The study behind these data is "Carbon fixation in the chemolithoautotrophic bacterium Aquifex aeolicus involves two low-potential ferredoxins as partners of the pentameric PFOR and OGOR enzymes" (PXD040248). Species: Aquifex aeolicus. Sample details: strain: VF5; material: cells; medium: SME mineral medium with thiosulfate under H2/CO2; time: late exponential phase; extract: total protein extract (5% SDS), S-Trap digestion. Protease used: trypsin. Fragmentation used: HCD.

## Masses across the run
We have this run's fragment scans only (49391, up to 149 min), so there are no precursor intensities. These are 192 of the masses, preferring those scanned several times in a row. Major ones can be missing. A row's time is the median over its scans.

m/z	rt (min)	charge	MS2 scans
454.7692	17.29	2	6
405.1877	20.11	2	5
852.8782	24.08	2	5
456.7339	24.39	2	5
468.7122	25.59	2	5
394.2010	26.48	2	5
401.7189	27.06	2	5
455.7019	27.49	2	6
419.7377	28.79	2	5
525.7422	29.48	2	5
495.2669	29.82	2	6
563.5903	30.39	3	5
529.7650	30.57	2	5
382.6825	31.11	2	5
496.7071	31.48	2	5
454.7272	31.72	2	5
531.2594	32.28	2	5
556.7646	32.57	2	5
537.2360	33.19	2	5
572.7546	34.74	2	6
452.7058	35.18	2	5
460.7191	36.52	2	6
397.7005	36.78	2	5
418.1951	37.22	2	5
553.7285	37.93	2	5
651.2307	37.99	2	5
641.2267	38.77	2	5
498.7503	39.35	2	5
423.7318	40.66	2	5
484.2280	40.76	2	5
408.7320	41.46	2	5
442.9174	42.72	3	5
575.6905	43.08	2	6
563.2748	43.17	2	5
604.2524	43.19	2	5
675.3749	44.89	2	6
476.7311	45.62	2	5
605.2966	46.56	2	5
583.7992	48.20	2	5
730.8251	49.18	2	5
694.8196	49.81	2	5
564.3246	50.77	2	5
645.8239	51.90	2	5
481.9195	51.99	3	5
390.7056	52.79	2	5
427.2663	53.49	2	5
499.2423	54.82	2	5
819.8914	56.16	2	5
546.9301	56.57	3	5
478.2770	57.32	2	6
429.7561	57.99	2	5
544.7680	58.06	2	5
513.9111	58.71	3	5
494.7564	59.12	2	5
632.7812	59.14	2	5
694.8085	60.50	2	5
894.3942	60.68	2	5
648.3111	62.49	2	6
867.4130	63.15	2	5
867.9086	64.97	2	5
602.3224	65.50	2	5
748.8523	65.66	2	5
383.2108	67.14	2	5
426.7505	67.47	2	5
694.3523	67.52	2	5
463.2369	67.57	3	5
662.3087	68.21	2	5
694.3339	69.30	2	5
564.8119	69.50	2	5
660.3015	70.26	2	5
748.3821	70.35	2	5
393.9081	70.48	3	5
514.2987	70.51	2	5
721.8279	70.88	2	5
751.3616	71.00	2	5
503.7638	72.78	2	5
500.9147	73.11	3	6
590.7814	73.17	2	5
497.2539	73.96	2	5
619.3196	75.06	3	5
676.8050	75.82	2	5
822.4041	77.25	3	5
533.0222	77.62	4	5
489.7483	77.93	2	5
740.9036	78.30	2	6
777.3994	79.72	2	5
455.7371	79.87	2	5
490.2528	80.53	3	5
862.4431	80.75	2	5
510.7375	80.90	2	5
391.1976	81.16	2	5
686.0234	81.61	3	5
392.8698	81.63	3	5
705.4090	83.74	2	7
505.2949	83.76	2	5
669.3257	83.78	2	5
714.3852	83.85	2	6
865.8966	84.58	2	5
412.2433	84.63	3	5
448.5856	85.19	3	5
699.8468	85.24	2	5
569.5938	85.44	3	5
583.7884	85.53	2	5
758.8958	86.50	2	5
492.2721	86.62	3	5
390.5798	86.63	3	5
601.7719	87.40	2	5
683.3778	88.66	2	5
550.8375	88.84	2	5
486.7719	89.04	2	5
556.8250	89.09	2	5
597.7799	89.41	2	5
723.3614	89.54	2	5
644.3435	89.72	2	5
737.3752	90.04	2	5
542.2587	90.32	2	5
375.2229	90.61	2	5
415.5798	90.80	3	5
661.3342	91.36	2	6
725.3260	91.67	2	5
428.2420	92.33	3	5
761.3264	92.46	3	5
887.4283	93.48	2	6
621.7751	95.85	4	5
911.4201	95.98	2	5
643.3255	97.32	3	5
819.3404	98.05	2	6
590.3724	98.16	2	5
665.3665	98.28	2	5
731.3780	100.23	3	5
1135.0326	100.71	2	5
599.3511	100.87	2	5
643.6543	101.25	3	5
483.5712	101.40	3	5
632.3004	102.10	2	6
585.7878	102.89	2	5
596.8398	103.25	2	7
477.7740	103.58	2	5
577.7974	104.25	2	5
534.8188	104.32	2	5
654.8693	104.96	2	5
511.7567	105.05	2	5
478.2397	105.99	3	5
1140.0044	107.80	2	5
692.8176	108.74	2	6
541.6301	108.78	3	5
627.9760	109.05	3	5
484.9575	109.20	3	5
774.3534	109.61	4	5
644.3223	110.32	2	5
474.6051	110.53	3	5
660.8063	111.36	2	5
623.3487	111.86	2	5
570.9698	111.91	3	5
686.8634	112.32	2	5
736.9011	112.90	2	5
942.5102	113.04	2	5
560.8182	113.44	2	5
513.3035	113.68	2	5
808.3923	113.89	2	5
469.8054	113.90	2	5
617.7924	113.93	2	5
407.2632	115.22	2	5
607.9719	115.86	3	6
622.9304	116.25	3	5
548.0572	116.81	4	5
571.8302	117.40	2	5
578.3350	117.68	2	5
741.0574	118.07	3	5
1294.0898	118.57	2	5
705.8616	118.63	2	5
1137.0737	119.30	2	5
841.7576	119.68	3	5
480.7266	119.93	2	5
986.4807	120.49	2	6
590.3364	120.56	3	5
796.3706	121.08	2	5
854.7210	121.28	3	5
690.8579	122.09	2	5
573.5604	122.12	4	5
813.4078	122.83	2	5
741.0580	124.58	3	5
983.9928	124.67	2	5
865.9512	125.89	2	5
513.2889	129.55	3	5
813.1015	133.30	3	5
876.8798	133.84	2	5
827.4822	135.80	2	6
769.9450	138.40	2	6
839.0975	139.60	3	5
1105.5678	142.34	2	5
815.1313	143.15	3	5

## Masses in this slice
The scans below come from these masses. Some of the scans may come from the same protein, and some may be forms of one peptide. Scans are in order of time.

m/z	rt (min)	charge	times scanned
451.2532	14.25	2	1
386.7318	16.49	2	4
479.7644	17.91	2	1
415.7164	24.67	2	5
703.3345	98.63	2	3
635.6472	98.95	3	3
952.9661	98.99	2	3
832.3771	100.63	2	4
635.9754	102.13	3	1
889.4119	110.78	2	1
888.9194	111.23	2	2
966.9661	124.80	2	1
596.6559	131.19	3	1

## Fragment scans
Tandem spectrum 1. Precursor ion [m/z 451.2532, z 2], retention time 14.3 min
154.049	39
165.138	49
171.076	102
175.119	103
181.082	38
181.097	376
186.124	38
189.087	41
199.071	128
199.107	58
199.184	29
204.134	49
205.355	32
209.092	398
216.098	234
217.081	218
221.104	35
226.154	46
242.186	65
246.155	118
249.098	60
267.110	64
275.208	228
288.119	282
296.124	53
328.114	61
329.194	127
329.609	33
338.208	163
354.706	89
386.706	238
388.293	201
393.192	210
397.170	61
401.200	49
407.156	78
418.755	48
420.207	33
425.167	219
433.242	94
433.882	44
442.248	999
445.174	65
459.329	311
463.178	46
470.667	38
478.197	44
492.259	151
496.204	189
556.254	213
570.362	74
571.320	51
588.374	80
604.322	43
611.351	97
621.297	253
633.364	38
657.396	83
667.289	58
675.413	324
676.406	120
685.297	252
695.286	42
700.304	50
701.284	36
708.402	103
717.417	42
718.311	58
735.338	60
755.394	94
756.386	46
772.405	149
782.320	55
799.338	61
Best candidate: EPSEALKK, confident, 99%
Annotation: [(189.087, "int. SE-CO"), (199.071, "int. SE-H2O"), (199.107, "a2"), (209.092, "b2-H2O"), (217.081, "int. SE"), (242.186, "int. LK"), (275.208, "y2"), (288.119, "int. SEA"), (296.124, "b3-H2O"), (338.208, "y6 2+"), (388.293, "y3"), (425.167, "b4-H2O"), (442.248, "parent-H2O 2+"), (459.329, "y4"), (496.204, "b5-H2O"), (570.362, "y5-H2O"), (588.374, "y5"), (657.396, "y6-H2O"), (675.413, "y6"), (755.394, "b7")]

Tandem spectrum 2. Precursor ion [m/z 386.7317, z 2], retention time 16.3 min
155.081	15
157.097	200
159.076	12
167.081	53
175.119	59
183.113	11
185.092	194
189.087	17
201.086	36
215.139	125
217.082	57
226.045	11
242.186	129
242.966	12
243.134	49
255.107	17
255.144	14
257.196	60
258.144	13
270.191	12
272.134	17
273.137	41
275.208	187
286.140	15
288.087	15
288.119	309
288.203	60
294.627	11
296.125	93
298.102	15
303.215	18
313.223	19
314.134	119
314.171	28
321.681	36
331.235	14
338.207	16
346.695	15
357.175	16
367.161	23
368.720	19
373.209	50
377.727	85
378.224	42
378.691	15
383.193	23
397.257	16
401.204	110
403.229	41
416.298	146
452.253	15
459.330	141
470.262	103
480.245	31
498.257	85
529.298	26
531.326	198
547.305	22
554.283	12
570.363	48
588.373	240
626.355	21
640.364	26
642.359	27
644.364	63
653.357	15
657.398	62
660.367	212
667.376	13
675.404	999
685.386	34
Against scan 1, this peptide measures about 129.04 Da lighter. The peaks in common include scan 1's y2, y4, y5, y6 and y6 2+. Moved by the same mass: that scan's b7 to 626.355 (b6 here).
Best candidate: PSEALKK, probable, 95%
Annotation: [(157.097, "a2"), (167.081, "b2-H2O"), (185.092, "b2"), (189.087, "int. SE-CO"), (201.086, "int. EA"), (217.082, "int. SE"), (242.186, "int. LK"), (257.196, "y2-H2O"), (275.208, "y2"), (286.140, "a3"), (288.119, "int. SEA"), (296.125, "b3-H2O"), (313.223, "int. ALK"), (314.134, "b3"), (314.171, "int. EAL"), (338.207, "y6 2+"), (367.161, "b4-H2O"), (377.727, "parent-H2O 2+"), (378.224, "parent-NH3 2+"), (401.204, "int. SEAL"), (459.330, "y4"), (470.262, "a5"), (480.245, "b5-H2O"), (498.257, "b5"), (570.363, "y5-H2O"), (588.373, "y5"), (626.355, "b6"), (657.398, "y6-H2O"), (675.404, "y6")]

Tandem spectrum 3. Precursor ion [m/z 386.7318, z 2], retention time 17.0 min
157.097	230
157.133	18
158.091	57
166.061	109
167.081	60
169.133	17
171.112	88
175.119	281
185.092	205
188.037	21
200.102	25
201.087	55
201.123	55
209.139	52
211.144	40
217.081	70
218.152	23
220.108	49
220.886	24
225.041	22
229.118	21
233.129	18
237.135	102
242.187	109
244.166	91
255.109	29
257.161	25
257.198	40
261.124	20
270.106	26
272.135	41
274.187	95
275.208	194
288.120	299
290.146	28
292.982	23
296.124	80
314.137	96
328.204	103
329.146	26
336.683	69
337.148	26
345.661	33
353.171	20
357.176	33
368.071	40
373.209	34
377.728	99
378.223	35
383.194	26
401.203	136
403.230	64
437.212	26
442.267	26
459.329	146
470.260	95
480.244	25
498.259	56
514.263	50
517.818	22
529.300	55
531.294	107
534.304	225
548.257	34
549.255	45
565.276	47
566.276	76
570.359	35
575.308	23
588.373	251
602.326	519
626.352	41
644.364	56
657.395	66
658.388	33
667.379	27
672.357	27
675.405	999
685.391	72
The same precursor as scan 2. The peaks in common include that scan's b2, b3, b5, b6, y2, y4, y5 and y6.
Best candidate: PSEALKK, probable, 95%
Annotation: [(157.097, "a2"), (167.081, "b2-H2O"), (185.092, "b2"), (257.198, "y2-H2O"), (275.208, "y2"), (288.120, "int. SEA"), (296.124, "b3-H2O"), (314.137, "b3"), (377.728, "parent-H2O 2+"), (378.223, "parent-NH3 2+"), (401.203, "int. SEAL"), (442.267, "int. EALK"), (459.329, "y4"), (470.260, "a5"), (480.244, "b5-H2O"), (498.259, "b5"), (570.359, "y5-H2O"), (588.373, "y5"), (626.352, "b6"), (657.395, "y6-H2O"), (675.405, "y6")]

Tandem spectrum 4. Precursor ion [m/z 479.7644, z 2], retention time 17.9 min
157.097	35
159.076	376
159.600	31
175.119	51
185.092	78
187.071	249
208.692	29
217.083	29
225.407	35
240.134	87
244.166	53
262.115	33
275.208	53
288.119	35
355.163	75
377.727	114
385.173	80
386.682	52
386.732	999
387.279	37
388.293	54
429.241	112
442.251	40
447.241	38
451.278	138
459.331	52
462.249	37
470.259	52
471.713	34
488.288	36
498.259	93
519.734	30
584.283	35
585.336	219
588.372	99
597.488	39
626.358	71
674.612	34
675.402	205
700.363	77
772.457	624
Relative to scan 1, this peptide measures about 57.02 Da heavier. Recurring here: that scan's y2, y3, y4, y5 and y6.
Best candidate: GEPSEALKK, confident, 99%
Annotation: [(157.097, "int. PS-CO"), (159.076, "a2"), (185.092, "int. PS"), (187.071, "b2"), (217.083, "int. SE"), (275.208, "y2"), (288.119, "int. SEA"), (377.727, "y7-H2O 2+"), (385.173, "int. PSEA"), (386.732, "y7 2+"), (388.293, "y3"), (442.251, "y8-H2O 2+"), (459.331, "y4"), (498.259, "int. PSEAL"), (588.372, "y5"), (675.402, "y6"), (772.457, "y7")]

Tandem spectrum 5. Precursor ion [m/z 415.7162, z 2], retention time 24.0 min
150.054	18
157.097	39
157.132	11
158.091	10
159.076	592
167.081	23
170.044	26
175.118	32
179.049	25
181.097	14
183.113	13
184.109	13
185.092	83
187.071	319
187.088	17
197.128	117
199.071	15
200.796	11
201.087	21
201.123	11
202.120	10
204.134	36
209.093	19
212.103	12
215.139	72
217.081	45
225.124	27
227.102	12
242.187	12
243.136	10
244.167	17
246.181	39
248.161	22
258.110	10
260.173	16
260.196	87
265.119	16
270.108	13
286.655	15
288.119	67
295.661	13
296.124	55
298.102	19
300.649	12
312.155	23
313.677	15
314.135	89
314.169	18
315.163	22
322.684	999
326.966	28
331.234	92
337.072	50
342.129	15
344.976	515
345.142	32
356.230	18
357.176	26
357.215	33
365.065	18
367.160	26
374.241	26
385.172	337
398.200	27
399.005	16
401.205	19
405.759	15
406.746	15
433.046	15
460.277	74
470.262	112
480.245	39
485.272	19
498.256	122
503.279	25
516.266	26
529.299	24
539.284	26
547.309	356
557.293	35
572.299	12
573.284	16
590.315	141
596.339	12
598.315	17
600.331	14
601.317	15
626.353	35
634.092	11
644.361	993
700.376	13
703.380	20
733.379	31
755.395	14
Compared with scan 4, the neutral mass is about 128.10 Da lighter. Recurring here: that scan's b2. Shifted by that mass: that scan's y3 to 260.196 (y2 here), y4 to 331.234 (y3 here), y5 to 460.277 (y4 here), y6 to 547.309 (y5 here), y7 to 644.361 (y6 here).
Best candidate: GEPSEALK, confident, 99%
Annotation: [(157.097, "int. PS-CO"), (159.076, "a2"), (167.081, "int. PS-H2O"), (185.092, "int. PS"), (187.071, "b2"), (199.071, "int. SE-H2O"), (201.087, "int. EA"), (209.093, "int. EP-H2O"), (217.081, "int. SE"), (227.102, "int. EP"), (242.187, "y2-H2O"), (260.196, "y2"), (270.108, "int. SEA-H2O"), (288.119, "int. SEA"), (296.124, "int. EPS-H2O"), (313.677, "y6-H2O 2+"), (314.135, "int. EPS"), (314.169, "y6-NH3 2+"), (322.684, "y6 2+"), (331.234, "y3"), (385.172, "int. PSEA"), (401.205, "int. SEAL"), (460.277, "y4"), (498.256, "int. PSEAL"), (529.299, "y5-H2O"), (547.309, "y5"), (626.353, "y6-H2O"), (644.361, "y6"), (755.395, "y7-H2O")]

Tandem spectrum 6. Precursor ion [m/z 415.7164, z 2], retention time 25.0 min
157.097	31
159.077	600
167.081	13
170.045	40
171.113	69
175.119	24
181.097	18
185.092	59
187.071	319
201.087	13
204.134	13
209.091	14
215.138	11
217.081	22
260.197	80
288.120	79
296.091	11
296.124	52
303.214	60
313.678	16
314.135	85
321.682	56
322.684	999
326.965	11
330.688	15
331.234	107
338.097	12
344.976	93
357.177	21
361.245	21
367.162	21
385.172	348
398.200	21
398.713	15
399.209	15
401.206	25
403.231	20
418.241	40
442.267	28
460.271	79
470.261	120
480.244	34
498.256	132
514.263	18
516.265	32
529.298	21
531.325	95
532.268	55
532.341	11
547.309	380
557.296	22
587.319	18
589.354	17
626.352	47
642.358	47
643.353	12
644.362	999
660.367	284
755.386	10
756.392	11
Same precursor as scan 5. Recurring here: that scan's b2, y2, y3, y5, y6 and y6 2+.
Best candidate: GEPSEALK, confident, 99%
Annotation: [(157.097, "int. PS-CO"), (159.077, "a2"), (167.081, "int. PS-H2O"), (185.092, "int. PS"), (187.071, "b2"), (201.087, "int. EA"), (217.081, "int. SE"), (260.197, "y2"), (288.120, "int. SEA"), (296.124, "int. EPS-H2O"), (313.678, "y6-H2O 2+"), (314.135, "int. EPS"), (322.684, "y6 2+"), (331.234, "y3"), (385.172, "int. PSEA"), (401.206, "int. SEAL"), (442.267, "y4-H2O"), (498.256, "int. PSEAL"), (529.298, "y5-H2O"), (547.309, "y5"), (626.352, "y6-H2O"), (644.362, "y6")]

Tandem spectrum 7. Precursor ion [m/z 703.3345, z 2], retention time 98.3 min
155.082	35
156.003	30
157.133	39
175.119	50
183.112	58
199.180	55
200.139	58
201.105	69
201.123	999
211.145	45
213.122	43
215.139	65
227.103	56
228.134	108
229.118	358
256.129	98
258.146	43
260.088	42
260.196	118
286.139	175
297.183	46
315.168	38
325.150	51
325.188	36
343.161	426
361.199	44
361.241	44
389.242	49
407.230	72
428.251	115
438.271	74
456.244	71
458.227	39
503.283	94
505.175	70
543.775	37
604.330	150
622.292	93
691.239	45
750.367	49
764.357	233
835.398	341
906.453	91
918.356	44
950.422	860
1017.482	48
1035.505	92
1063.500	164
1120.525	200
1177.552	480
Best candidate: DLGGLDAC(+57.02)TNELK, confident, 99%
Annotation: [(201.123, "a2"), (228.134, "int. LGG"), (229.118, "b2"), (258.146, "a3"), (260.196, "y2"), (286.139, "b3"), (315.168, "a4"), (325.150, "b4-H2O"), (343.161, "b4"), (389.242, "y3"), (428.251, "a5"), (456.244, "b5"), (458.227, "int. TNEL"), (503.283, "y4"), (604.330, "y5"), (764.357, "y6"), (835.398, "y7"), (950.422, "y8"), (1063.500, "y9"), (1120.525, "y10"), (1177.552, "y11")]

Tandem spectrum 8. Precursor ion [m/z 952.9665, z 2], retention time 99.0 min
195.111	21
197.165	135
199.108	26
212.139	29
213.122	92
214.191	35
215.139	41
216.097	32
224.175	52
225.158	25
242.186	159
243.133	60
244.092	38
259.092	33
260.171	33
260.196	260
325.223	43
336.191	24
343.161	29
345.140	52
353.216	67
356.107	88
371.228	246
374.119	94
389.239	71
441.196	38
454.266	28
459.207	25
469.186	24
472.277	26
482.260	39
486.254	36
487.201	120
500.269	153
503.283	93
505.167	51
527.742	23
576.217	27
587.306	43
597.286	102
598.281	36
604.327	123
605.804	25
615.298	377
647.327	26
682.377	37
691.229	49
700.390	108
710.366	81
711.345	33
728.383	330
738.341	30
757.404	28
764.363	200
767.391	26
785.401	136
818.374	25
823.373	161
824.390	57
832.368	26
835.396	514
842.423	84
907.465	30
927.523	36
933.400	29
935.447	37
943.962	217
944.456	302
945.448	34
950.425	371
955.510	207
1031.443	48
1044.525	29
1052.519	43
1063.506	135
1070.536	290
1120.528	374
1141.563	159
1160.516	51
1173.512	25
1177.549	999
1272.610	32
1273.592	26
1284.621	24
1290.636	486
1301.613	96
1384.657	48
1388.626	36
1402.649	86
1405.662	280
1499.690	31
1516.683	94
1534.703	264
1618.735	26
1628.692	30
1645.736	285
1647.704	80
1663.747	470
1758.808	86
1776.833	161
Compared with scan 7, this peptide measures about 499.26 Da heavier. Shared peaks include that scan's y4, y5, y6, y7, y8, y9, y10 and y11. Moved by the same mass: scan 7's b2 to 728.383 (b6 here), b3 to 785.401 (b7 here), b4 to 842.423 (b8 here), b5 to 955.510 (b9 here).
Best candidate: KIEEDLGGLDAC(+57.02)TNELK, confident, 99%
Annotation: [(214.191, "a2"), (215.139, "int. IE-CO"), (216.097, "int. TN"), (224.175, "b2-H2O"), (225.158, "b2-NH3"), (242.186, "b2"), (243.133, "int. IE"), (244.092, "int. NE"), (259.092, "int. EE"), (260.196, "y2"), (343.161, "int. DLGG"), (345.140, "int. TNE"), (353.216, "b3-H2O"), (356.107, "int. EED-H2O"), (371.228, "b3"), (374.119, "int. EED"), (389.239, "y3"), (472.277, "a4"), (482.260, "b4-H2O"), (486.254, "y4-NH3"), (487.201, "int. IEED"), (500.269, "b4"), (503.283, "y4"), (505.167, "int. C(+57.02)TNE"), (587.306, "y5-NH3"), (597.286, "b5-H2O"), (604.327, "y5"), (615.298, "b5"), (700.390, "a6"), (710.366, "b6-H2O"), (728.383, "b6"), (757.404, "a7"), (764.363, "y6"), (767.391, "b7-H2O"), (785.401, "b7"), (818.374, "y7-NH3"), (823.373, "b15 2+"), (835.396, "y7"), (842.423, "b8"), (933.400, "y8-NH3"), (943.962, "parent-H2O 2+"), (944.456, "parent-NH3 2+"), (950.425, "y8"), (955.510, "b9"), (1052.519, "b10-H2O"), (1063.506, "y9"), (1070.536, "b10"), (1120.528, "y10"), (1141.563, "b11"), (1160.516, "y11-NH3"), (1177.549, "y11"), (1290.636, "y12"), (1301.613, "b12"), (1388.626, "y13-NH3"), (1402.649, "b13"), (1405.662, "y13"), (1516.683, "b14"), (1534.703, "y14"), (1645.736, "b15"), (1663.747, "y15"), (1758.808, "b16"), (1776.833, "y16")]

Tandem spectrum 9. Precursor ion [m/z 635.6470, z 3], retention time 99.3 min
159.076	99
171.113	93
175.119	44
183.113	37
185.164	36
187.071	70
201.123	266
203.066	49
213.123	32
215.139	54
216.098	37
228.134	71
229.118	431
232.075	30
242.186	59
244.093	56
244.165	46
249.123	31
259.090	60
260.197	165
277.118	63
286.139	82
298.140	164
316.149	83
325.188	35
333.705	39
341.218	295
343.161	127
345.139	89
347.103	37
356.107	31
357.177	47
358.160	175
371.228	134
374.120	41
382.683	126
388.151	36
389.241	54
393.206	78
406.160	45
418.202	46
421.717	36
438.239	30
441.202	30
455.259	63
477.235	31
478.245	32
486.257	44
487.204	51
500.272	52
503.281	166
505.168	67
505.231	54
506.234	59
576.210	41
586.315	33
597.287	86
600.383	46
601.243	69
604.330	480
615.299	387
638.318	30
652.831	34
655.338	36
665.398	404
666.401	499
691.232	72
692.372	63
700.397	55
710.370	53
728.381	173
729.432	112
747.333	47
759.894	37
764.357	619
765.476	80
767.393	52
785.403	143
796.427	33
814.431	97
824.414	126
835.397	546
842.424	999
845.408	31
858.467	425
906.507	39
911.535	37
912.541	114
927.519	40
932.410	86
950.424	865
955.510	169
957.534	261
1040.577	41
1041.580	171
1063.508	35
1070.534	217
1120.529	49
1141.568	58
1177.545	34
The same neutral mass as scan 8, in a different charge state and at about the same time. Recurring here: scan 8's y4, y5, y6, y7, y8, y9, y10 and y11.
Best candidate: KIEEDLGGLDAC(+57.02)TNELK, confident, 99%
Annotation: [(159.076, "int. DA-CO"), (171.113, "int. LG"), (187.071, "int. DA"), (201.123, "int. DL-CO"), (216.098, "int. TN"), (228.134, "int. LGG"), (229.118, "int. DL"), (232.075, "int. AC(+57.02)"), (242.186, "b2"), (244.093, "int. NE"), (259.090, "int. EE"), (260.197, "y2"), (286.139, "int. DLG"), (341.218, "int. LGGL"), (343.161, "int. DLGG"), (345.139, "int. TNE"), (347.103, "int. DAC(+57.02)"), (356.107, "int. EED-H2O"), (357.177, "int. NEL"), (358.160, "int. EDL"), (371.228, "b3"), (374.120, "int. EED"), (382.683, "y6 2+"), (389.241, "y3"), (393.206, "b7 2+"), (418.202, "y7 2+"), (421.717, "b8 2+"), (486.257, "y4-NH3"), (487.204, "int. IEED"), (500.272, "b4"), (503.281, "y4"), (505.168, "int. C(+57.02)TNE"), (586.315, "y5-H2O"), (597.287, "b5-H2O"), (604.330, "y5"), (615.299, "b5"), (710.370, "b6-H2O"), (728.381, "b6"), (747.333, "y6-NH3"), (764.357, "y6"), (767.393, "b7-H2O"), (785.403, "b7"), (814.431, "a8"), (824.414, "b8-H2O"), (835.397, "y7"), (842.424, "b8"), (927.519, "a9"), (932.410, "y8-H2O"), (950.424, "y8"), (955.510, "b9"), (1063.508, "y9"), (1070.534, "b10"), (1120.529, "y10"), (1141.568, "b11"), (1177.545, "y11")]

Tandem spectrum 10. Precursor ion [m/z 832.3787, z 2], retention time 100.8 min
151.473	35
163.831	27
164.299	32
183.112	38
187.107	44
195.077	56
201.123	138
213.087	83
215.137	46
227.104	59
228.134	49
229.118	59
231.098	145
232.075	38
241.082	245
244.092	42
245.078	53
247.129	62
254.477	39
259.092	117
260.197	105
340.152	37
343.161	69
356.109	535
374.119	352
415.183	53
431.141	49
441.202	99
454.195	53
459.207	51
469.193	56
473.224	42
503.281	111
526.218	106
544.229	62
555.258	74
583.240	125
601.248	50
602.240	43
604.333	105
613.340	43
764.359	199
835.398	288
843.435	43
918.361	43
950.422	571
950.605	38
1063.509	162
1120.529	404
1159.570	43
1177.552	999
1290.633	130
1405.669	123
Against scan 8, the neutral mass is about 241.18 Da lighter. The peaks in common include that scan's y6, y7, y8, y9, y10, y11, y12 and y13. Shifted by that mass: that scan's b4 to 259.092 (b2 here), b5 to 374.119 (b3 here), b7 to 544.229 (b5 here), b8 to 601.248 (b6 here).
Best candidate: EEDLGGLDAC(+57.02)TNELK, confident, 99%
Annotation: [(201.123, "int. DL-CO"), (228.134, "int. LGG"), (229.118, "int. DL"), (231.098, "a2"), (232.075, "int. AC(+57.02)"), (241.082, "b2-H2O"), (244.092, "int. NE"), (245.078, "int. ED"), (259.092, "b2"), (260.197, "y2"), (343.161, "int. DLGG"), (356.109, "b3-H2O"), (374.119, "b3"), (415.183, "int. EDLG"), (469.193, "b4-H2O"), (503.281, "y4"), (526.218, "b5-H2O"), (544.229, "b5"), (583.240, "b6-H2O"), (601.248, "b6"), (604.333, "y5"), (764.359, "y6"), (835.398, "y7"), (950.422, "y8"), (1063.509, "y9"), (1120.529, "y10"), (1177.552, "y11"), (1290.633, "y12"), (1405.669, "y13")]

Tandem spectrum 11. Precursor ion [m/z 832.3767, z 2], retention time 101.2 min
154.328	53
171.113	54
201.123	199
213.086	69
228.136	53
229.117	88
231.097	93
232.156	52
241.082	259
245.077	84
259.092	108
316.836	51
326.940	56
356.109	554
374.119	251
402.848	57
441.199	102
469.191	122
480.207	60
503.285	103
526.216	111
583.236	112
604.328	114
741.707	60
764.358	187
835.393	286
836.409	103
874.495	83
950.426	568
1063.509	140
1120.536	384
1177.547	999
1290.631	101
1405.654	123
The same precursor as scan 10 and at about the same time. Recurring here: that scan's y6, y7, y8, y9, y10, y11, y12 and y13.
Best candidate: EEDLGGLDAC(+57.02)TNELK, confident, 99%
Annotation: [(171.113, "int. LG"), (201.123, "int. DL-CO"), (228.136, "int. LGG"), (229.117, "int. DL"), (231.097, "a2"), (241.082, "b2-H2O"), (245.077, "int. ED"), (259.092, "b2"), (356.109, "b3-H2O"), (374.119, "b3"), (469.191, "b4-H2O"), (503.285, "y4"), (526.216, "b5-H2O"), (583.236, "b6-H2O"), (604.328, "y5"), (764.358, "y6"), (835.393, "y7"), (950.426, "y8"), (1063.509, "y9"), (1120.536, "y10"), (1177.547, "y11"), (1290.631, "y12"), (1405.654, "y13")]

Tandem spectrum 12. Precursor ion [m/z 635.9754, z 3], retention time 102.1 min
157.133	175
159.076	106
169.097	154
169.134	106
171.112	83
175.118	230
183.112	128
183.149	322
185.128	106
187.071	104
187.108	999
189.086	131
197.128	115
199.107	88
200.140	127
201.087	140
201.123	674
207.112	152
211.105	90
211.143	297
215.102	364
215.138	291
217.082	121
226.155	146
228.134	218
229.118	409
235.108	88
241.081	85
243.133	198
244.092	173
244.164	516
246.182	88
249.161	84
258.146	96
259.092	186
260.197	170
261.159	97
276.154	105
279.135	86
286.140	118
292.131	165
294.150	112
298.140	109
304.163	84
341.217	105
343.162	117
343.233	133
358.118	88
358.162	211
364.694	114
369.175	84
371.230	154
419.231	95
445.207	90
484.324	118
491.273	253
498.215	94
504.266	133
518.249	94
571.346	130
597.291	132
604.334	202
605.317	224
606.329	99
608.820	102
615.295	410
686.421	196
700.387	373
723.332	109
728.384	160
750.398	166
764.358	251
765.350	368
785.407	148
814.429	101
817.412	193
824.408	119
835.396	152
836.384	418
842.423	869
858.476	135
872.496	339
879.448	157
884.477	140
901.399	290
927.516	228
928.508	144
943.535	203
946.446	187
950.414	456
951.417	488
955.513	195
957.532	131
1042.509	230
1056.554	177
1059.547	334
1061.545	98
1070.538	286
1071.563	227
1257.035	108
Against scan 9, the neutral mass is about 0.99 Da heavier. Shared peaks include scan 9's b3, b5, b6, b7, b8, b9, b10 and y2. Moved by the same mass: scan 9's y4 to 504.266, y5 to 605.317, y6 to 765.350, y7 to 836.384, y8 to 951.417.
Best candidate: KIEEDLGGLDAC(+57.02)TN(+0.98)ELK, probable, 95%
Annotation: [(228.134, "int. LGG"), (260.197, "y2"), (286.140, "int. DLG"), (341.217, "int. LGGL"), (343.162, "int. DLGG"), (343.233, "a3"), (358.162, "int. EDL"), (364.694, "b6 2+"), (371.230, "b3"), (504.266, "y4"), (597.291, "b5-H2O"), (605.317, "y5"), (615.295, "b5"), (700.387, "a6"), (728.384, "b6"), (765.350, "y6"), (785.407, "b7"), (814.429, "a8"), (824.408, "b8-H2O"), (836.384, "y7"), (842.423, "b8"), (927.516, "a9"), (951.417, "y8"), (955.513, "b9"), (1070.538, "b10")]

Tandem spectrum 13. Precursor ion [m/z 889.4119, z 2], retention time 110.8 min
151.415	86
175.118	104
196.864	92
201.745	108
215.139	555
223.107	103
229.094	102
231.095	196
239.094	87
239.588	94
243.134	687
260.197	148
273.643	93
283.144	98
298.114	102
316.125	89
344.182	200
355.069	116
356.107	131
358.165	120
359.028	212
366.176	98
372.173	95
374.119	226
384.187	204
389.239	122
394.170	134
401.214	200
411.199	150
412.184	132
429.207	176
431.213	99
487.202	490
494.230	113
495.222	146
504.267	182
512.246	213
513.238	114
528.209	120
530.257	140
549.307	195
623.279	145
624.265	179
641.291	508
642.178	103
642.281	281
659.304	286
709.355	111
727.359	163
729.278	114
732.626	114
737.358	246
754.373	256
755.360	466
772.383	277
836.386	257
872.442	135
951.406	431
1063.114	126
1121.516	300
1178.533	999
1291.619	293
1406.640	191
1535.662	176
Compared with scan 12, the neutral mass is about 128.10 Da lighter. Recurring here: scan 12's y2, y4, y7 and y8. Moved by the same mass: that scan's b3 to 243.134 (b2 here), b5 to 487.202 (b4 here).
Best candidate: IEEDLGGLDAC(+57.02)TN(+0.98)ELK, confident, 99%
Annotation: [(215.139, "a2"), (243.134, "b2"), (260.197, "y2"), (344.182, "a3"), (356.107, "int. EED-H2O"), (372.173, "b3"), (374.119, "int. EED"), (389.239, "y3"), (487.202, "b4"), (504.267, "y4"), (836.386, "y7"), (951.406, "y8"), (1121.516, "y10"), (1178.533, "y11"), (1291.619, "y12"), (1406.640, "y13"), (1535.662, "y14")]

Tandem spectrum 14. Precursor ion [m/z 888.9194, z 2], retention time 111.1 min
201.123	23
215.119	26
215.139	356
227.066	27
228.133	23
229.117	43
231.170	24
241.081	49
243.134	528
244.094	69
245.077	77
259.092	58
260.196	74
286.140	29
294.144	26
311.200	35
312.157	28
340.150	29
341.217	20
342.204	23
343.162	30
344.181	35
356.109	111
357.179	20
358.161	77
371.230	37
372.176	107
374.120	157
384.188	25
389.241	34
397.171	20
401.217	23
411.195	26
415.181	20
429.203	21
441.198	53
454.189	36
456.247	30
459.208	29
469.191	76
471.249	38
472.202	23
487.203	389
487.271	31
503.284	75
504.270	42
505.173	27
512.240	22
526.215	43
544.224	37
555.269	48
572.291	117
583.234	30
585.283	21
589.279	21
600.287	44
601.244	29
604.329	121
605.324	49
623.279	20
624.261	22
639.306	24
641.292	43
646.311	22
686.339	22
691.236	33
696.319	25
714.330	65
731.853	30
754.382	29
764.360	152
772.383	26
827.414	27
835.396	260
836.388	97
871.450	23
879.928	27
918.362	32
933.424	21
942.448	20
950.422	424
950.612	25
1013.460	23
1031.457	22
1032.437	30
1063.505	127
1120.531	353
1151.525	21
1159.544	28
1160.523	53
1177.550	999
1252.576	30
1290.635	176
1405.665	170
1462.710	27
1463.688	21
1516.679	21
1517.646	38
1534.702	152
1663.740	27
Against scan 13, this peptide measures about 0.98 Da lighter. Shared peaks include that scan's b2, b3, b4, y2 and y3. Shifted by that mass: that scan's y4 to 503.284, y7 to 835.396, y8 to 950.422, y10 to 1120.531, y11 to 1177.550.
Best candidate: IEEDLGGLDAC(+57.02)TNELK, confident, 99%
Annotation: [(201.123, "int. DL-CO"), (215.139, "a2"), (227.066, "int. ED-H2O"), (228.133, "int. LGG"), (229.117, "int. DL"), (241.081, "int. EE-H2O"), (243.134, "b2"), (244.094, "int. NE"), (245.077, "int. ED"), (259.092, "int. EE"), (260.196, "y2"), (286.140, "int. DLG"), (340.150, "int. EDL-H2O"), (341.217, "int. LGGL"), (343.162, "int. DLGG"), (344.181, "a3"), (356.109, "int. EED-H2O"), (357.179, "int. NEL"), (358.161, "int. EDL"), (371.230, "y3-H2O"), (372.176, "b3"), (374.120, "int. EED"), (389.241, "y3"), (415.181, "int. EDLG"), (459.208, "a4"), (469.191, "b4-H2O"), (487.203, "b4"), (503.284, "y4"), (505.173, "int. C(+57.02)TNE"), (572.291, "a5"), (589.279, "y11 2+"), (600.287, "b5"), (604.329, "y5"), (686.339, "a7"), (696.319, "b7-H2O"), (714.330, "b7"), (764.360, "y6"), (827.414, "b8"), (835.396, "y7"), (942.448, "b9"), (950.422, "y8"), (1063.505, "y9"), (1120.531, "y10"), (1159.544, "y11-H2O"), (1160.523, "y11-NH3"), (1177.550, "y11"), (1290.635, "y12"), (1405.665, "y13"), (1517.646, "b14"), (1534.702, "y14"), (1663.740, "y15")]

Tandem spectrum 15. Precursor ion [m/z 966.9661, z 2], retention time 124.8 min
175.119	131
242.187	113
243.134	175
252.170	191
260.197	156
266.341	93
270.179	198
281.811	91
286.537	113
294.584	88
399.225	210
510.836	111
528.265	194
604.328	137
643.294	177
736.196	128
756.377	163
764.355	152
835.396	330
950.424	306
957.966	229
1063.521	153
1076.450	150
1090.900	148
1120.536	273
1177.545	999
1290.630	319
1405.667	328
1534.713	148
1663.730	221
Relative to scan 9, the neutral mass is about 28.00 Da heavier. Shared peaks include scan 9's y2, y5, y6, y7, y8, y9, y10 and y11. Shifted by that mass: that scan's b2 to 270.179, b3 to 399.225, b4 to 528.265, b5 to 643.294, b6 to 756.377.
Best candidate: (+27.99)-KIEEDLGGLDAC(+57.02)TNELK, probable, 90%
Annotation: [(242.187, "a2"), (243.134, "int. IE"), (252.170, "b2-H2O"), (260.197, "y2"), (270.179, "b2"), (399.225, "b3"), (528.265, "b4"), (604.328, "y5"), (643.294, "b5"), (756.377, "b6"), (764.355, "y6"), (835.396, "y7"), (950.424, "y8"), (957.966, "parent-H2O 2+"), (1063.521, "y9"), (1120.536, "y10"), (1177.545, "y11"), (1290.630, "y12"), (1405.667, "y13"), (1534.713, "y14"), (1663.730, "y15")]

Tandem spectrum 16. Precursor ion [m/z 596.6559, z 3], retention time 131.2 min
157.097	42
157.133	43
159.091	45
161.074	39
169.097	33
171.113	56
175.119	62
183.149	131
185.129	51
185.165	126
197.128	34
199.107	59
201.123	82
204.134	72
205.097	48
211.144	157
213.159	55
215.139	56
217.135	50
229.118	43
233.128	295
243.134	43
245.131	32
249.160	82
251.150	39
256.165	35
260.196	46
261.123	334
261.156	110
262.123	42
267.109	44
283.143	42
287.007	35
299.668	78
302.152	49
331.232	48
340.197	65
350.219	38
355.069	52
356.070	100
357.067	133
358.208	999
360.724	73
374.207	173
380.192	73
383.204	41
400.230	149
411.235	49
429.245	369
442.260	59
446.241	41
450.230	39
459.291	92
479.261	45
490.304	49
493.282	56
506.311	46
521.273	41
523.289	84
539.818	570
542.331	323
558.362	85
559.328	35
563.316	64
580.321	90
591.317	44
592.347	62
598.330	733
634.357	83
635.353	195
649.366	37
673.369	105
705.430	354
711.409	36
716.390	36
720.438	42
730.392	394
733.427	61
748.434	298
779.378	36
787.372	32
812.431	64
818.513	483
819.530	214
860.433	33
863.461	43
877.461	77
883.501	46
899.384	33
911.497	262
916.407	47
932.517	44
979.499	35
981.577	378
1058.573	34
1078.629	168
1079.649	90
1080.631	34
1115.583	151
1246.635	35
Best candidate: GVVLHELYFGMLAPGGK, confident, 99%
Annotation: [(157.097, "b2"), (204.134, "y2"), (256.165, "b3"), (261.156, "y3"), (283.143, "int. APGG"), (302.152, "int. GML"), (340.197, "y4-H2O"), (350.219, "int. VLH"), (358.208, "y4"), (380.192, "int. LHE"), (429.245, "y5"), (479.261, "int. VLHE"), (506.311, "b5"), (542.331, "y6"), (635.353, "b6"), (673.369, "y7"), (720.438, "a7"), (730.392, "y8"), (748.434, "b7"), (860.433, "y9-NH3"), (877.461, "y9"), (883.501, "a8"), (911.497, "b8"), (1058.573, "b9"), (1115.583, "b10"), (1246.635, "b11")]

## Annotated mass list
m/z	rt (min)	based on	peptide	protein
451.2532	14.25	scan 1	EPSEALKK	sodB
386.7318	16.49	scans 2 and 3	PSEALKK	sodB
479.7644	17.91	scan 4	GEPSEALKK	sodB
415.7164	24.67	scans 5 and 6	GEPSEALK	sodB
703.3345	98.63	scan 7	DLGGLDAC(+57.02)TNELK	sodB
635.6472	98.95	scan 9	KIEEDLGGLDAC(+57.02)TNELK	sodB
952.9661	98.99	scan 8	KIEEDLGGLDAC(+57.02)TNELK	sodB
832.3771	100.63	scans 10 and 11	EEDLGGLDAC(+57.02)TNELK	sodB
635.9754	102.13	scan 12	KIEEDLGGLDAC(+57.02)TN(+0.98)ELK	sodB
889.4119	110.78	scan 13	IEEDLGGLDAC(+57.02)TN(+0.98)ELK	sodB
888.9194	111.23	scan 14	IEEDLGGLDAC(+57.02)TNELK	sodB
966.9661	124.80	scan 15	(+27.99)-KIEEDLGGLDAC(+57.02)TNELK	sodB
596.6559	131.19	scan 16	GVVLHELYFGMLAPGGK	sodB

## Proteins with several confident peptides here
- Scans 1, 2, 3, 4, 5, 6, 7, 8, 9, 10, 11, 12, 13, 14, 15 and 16: 9 peptides of Superoxide dismutase [Fe] (sodB, O67470). These scans cover residues 78-120 of its 213 residues.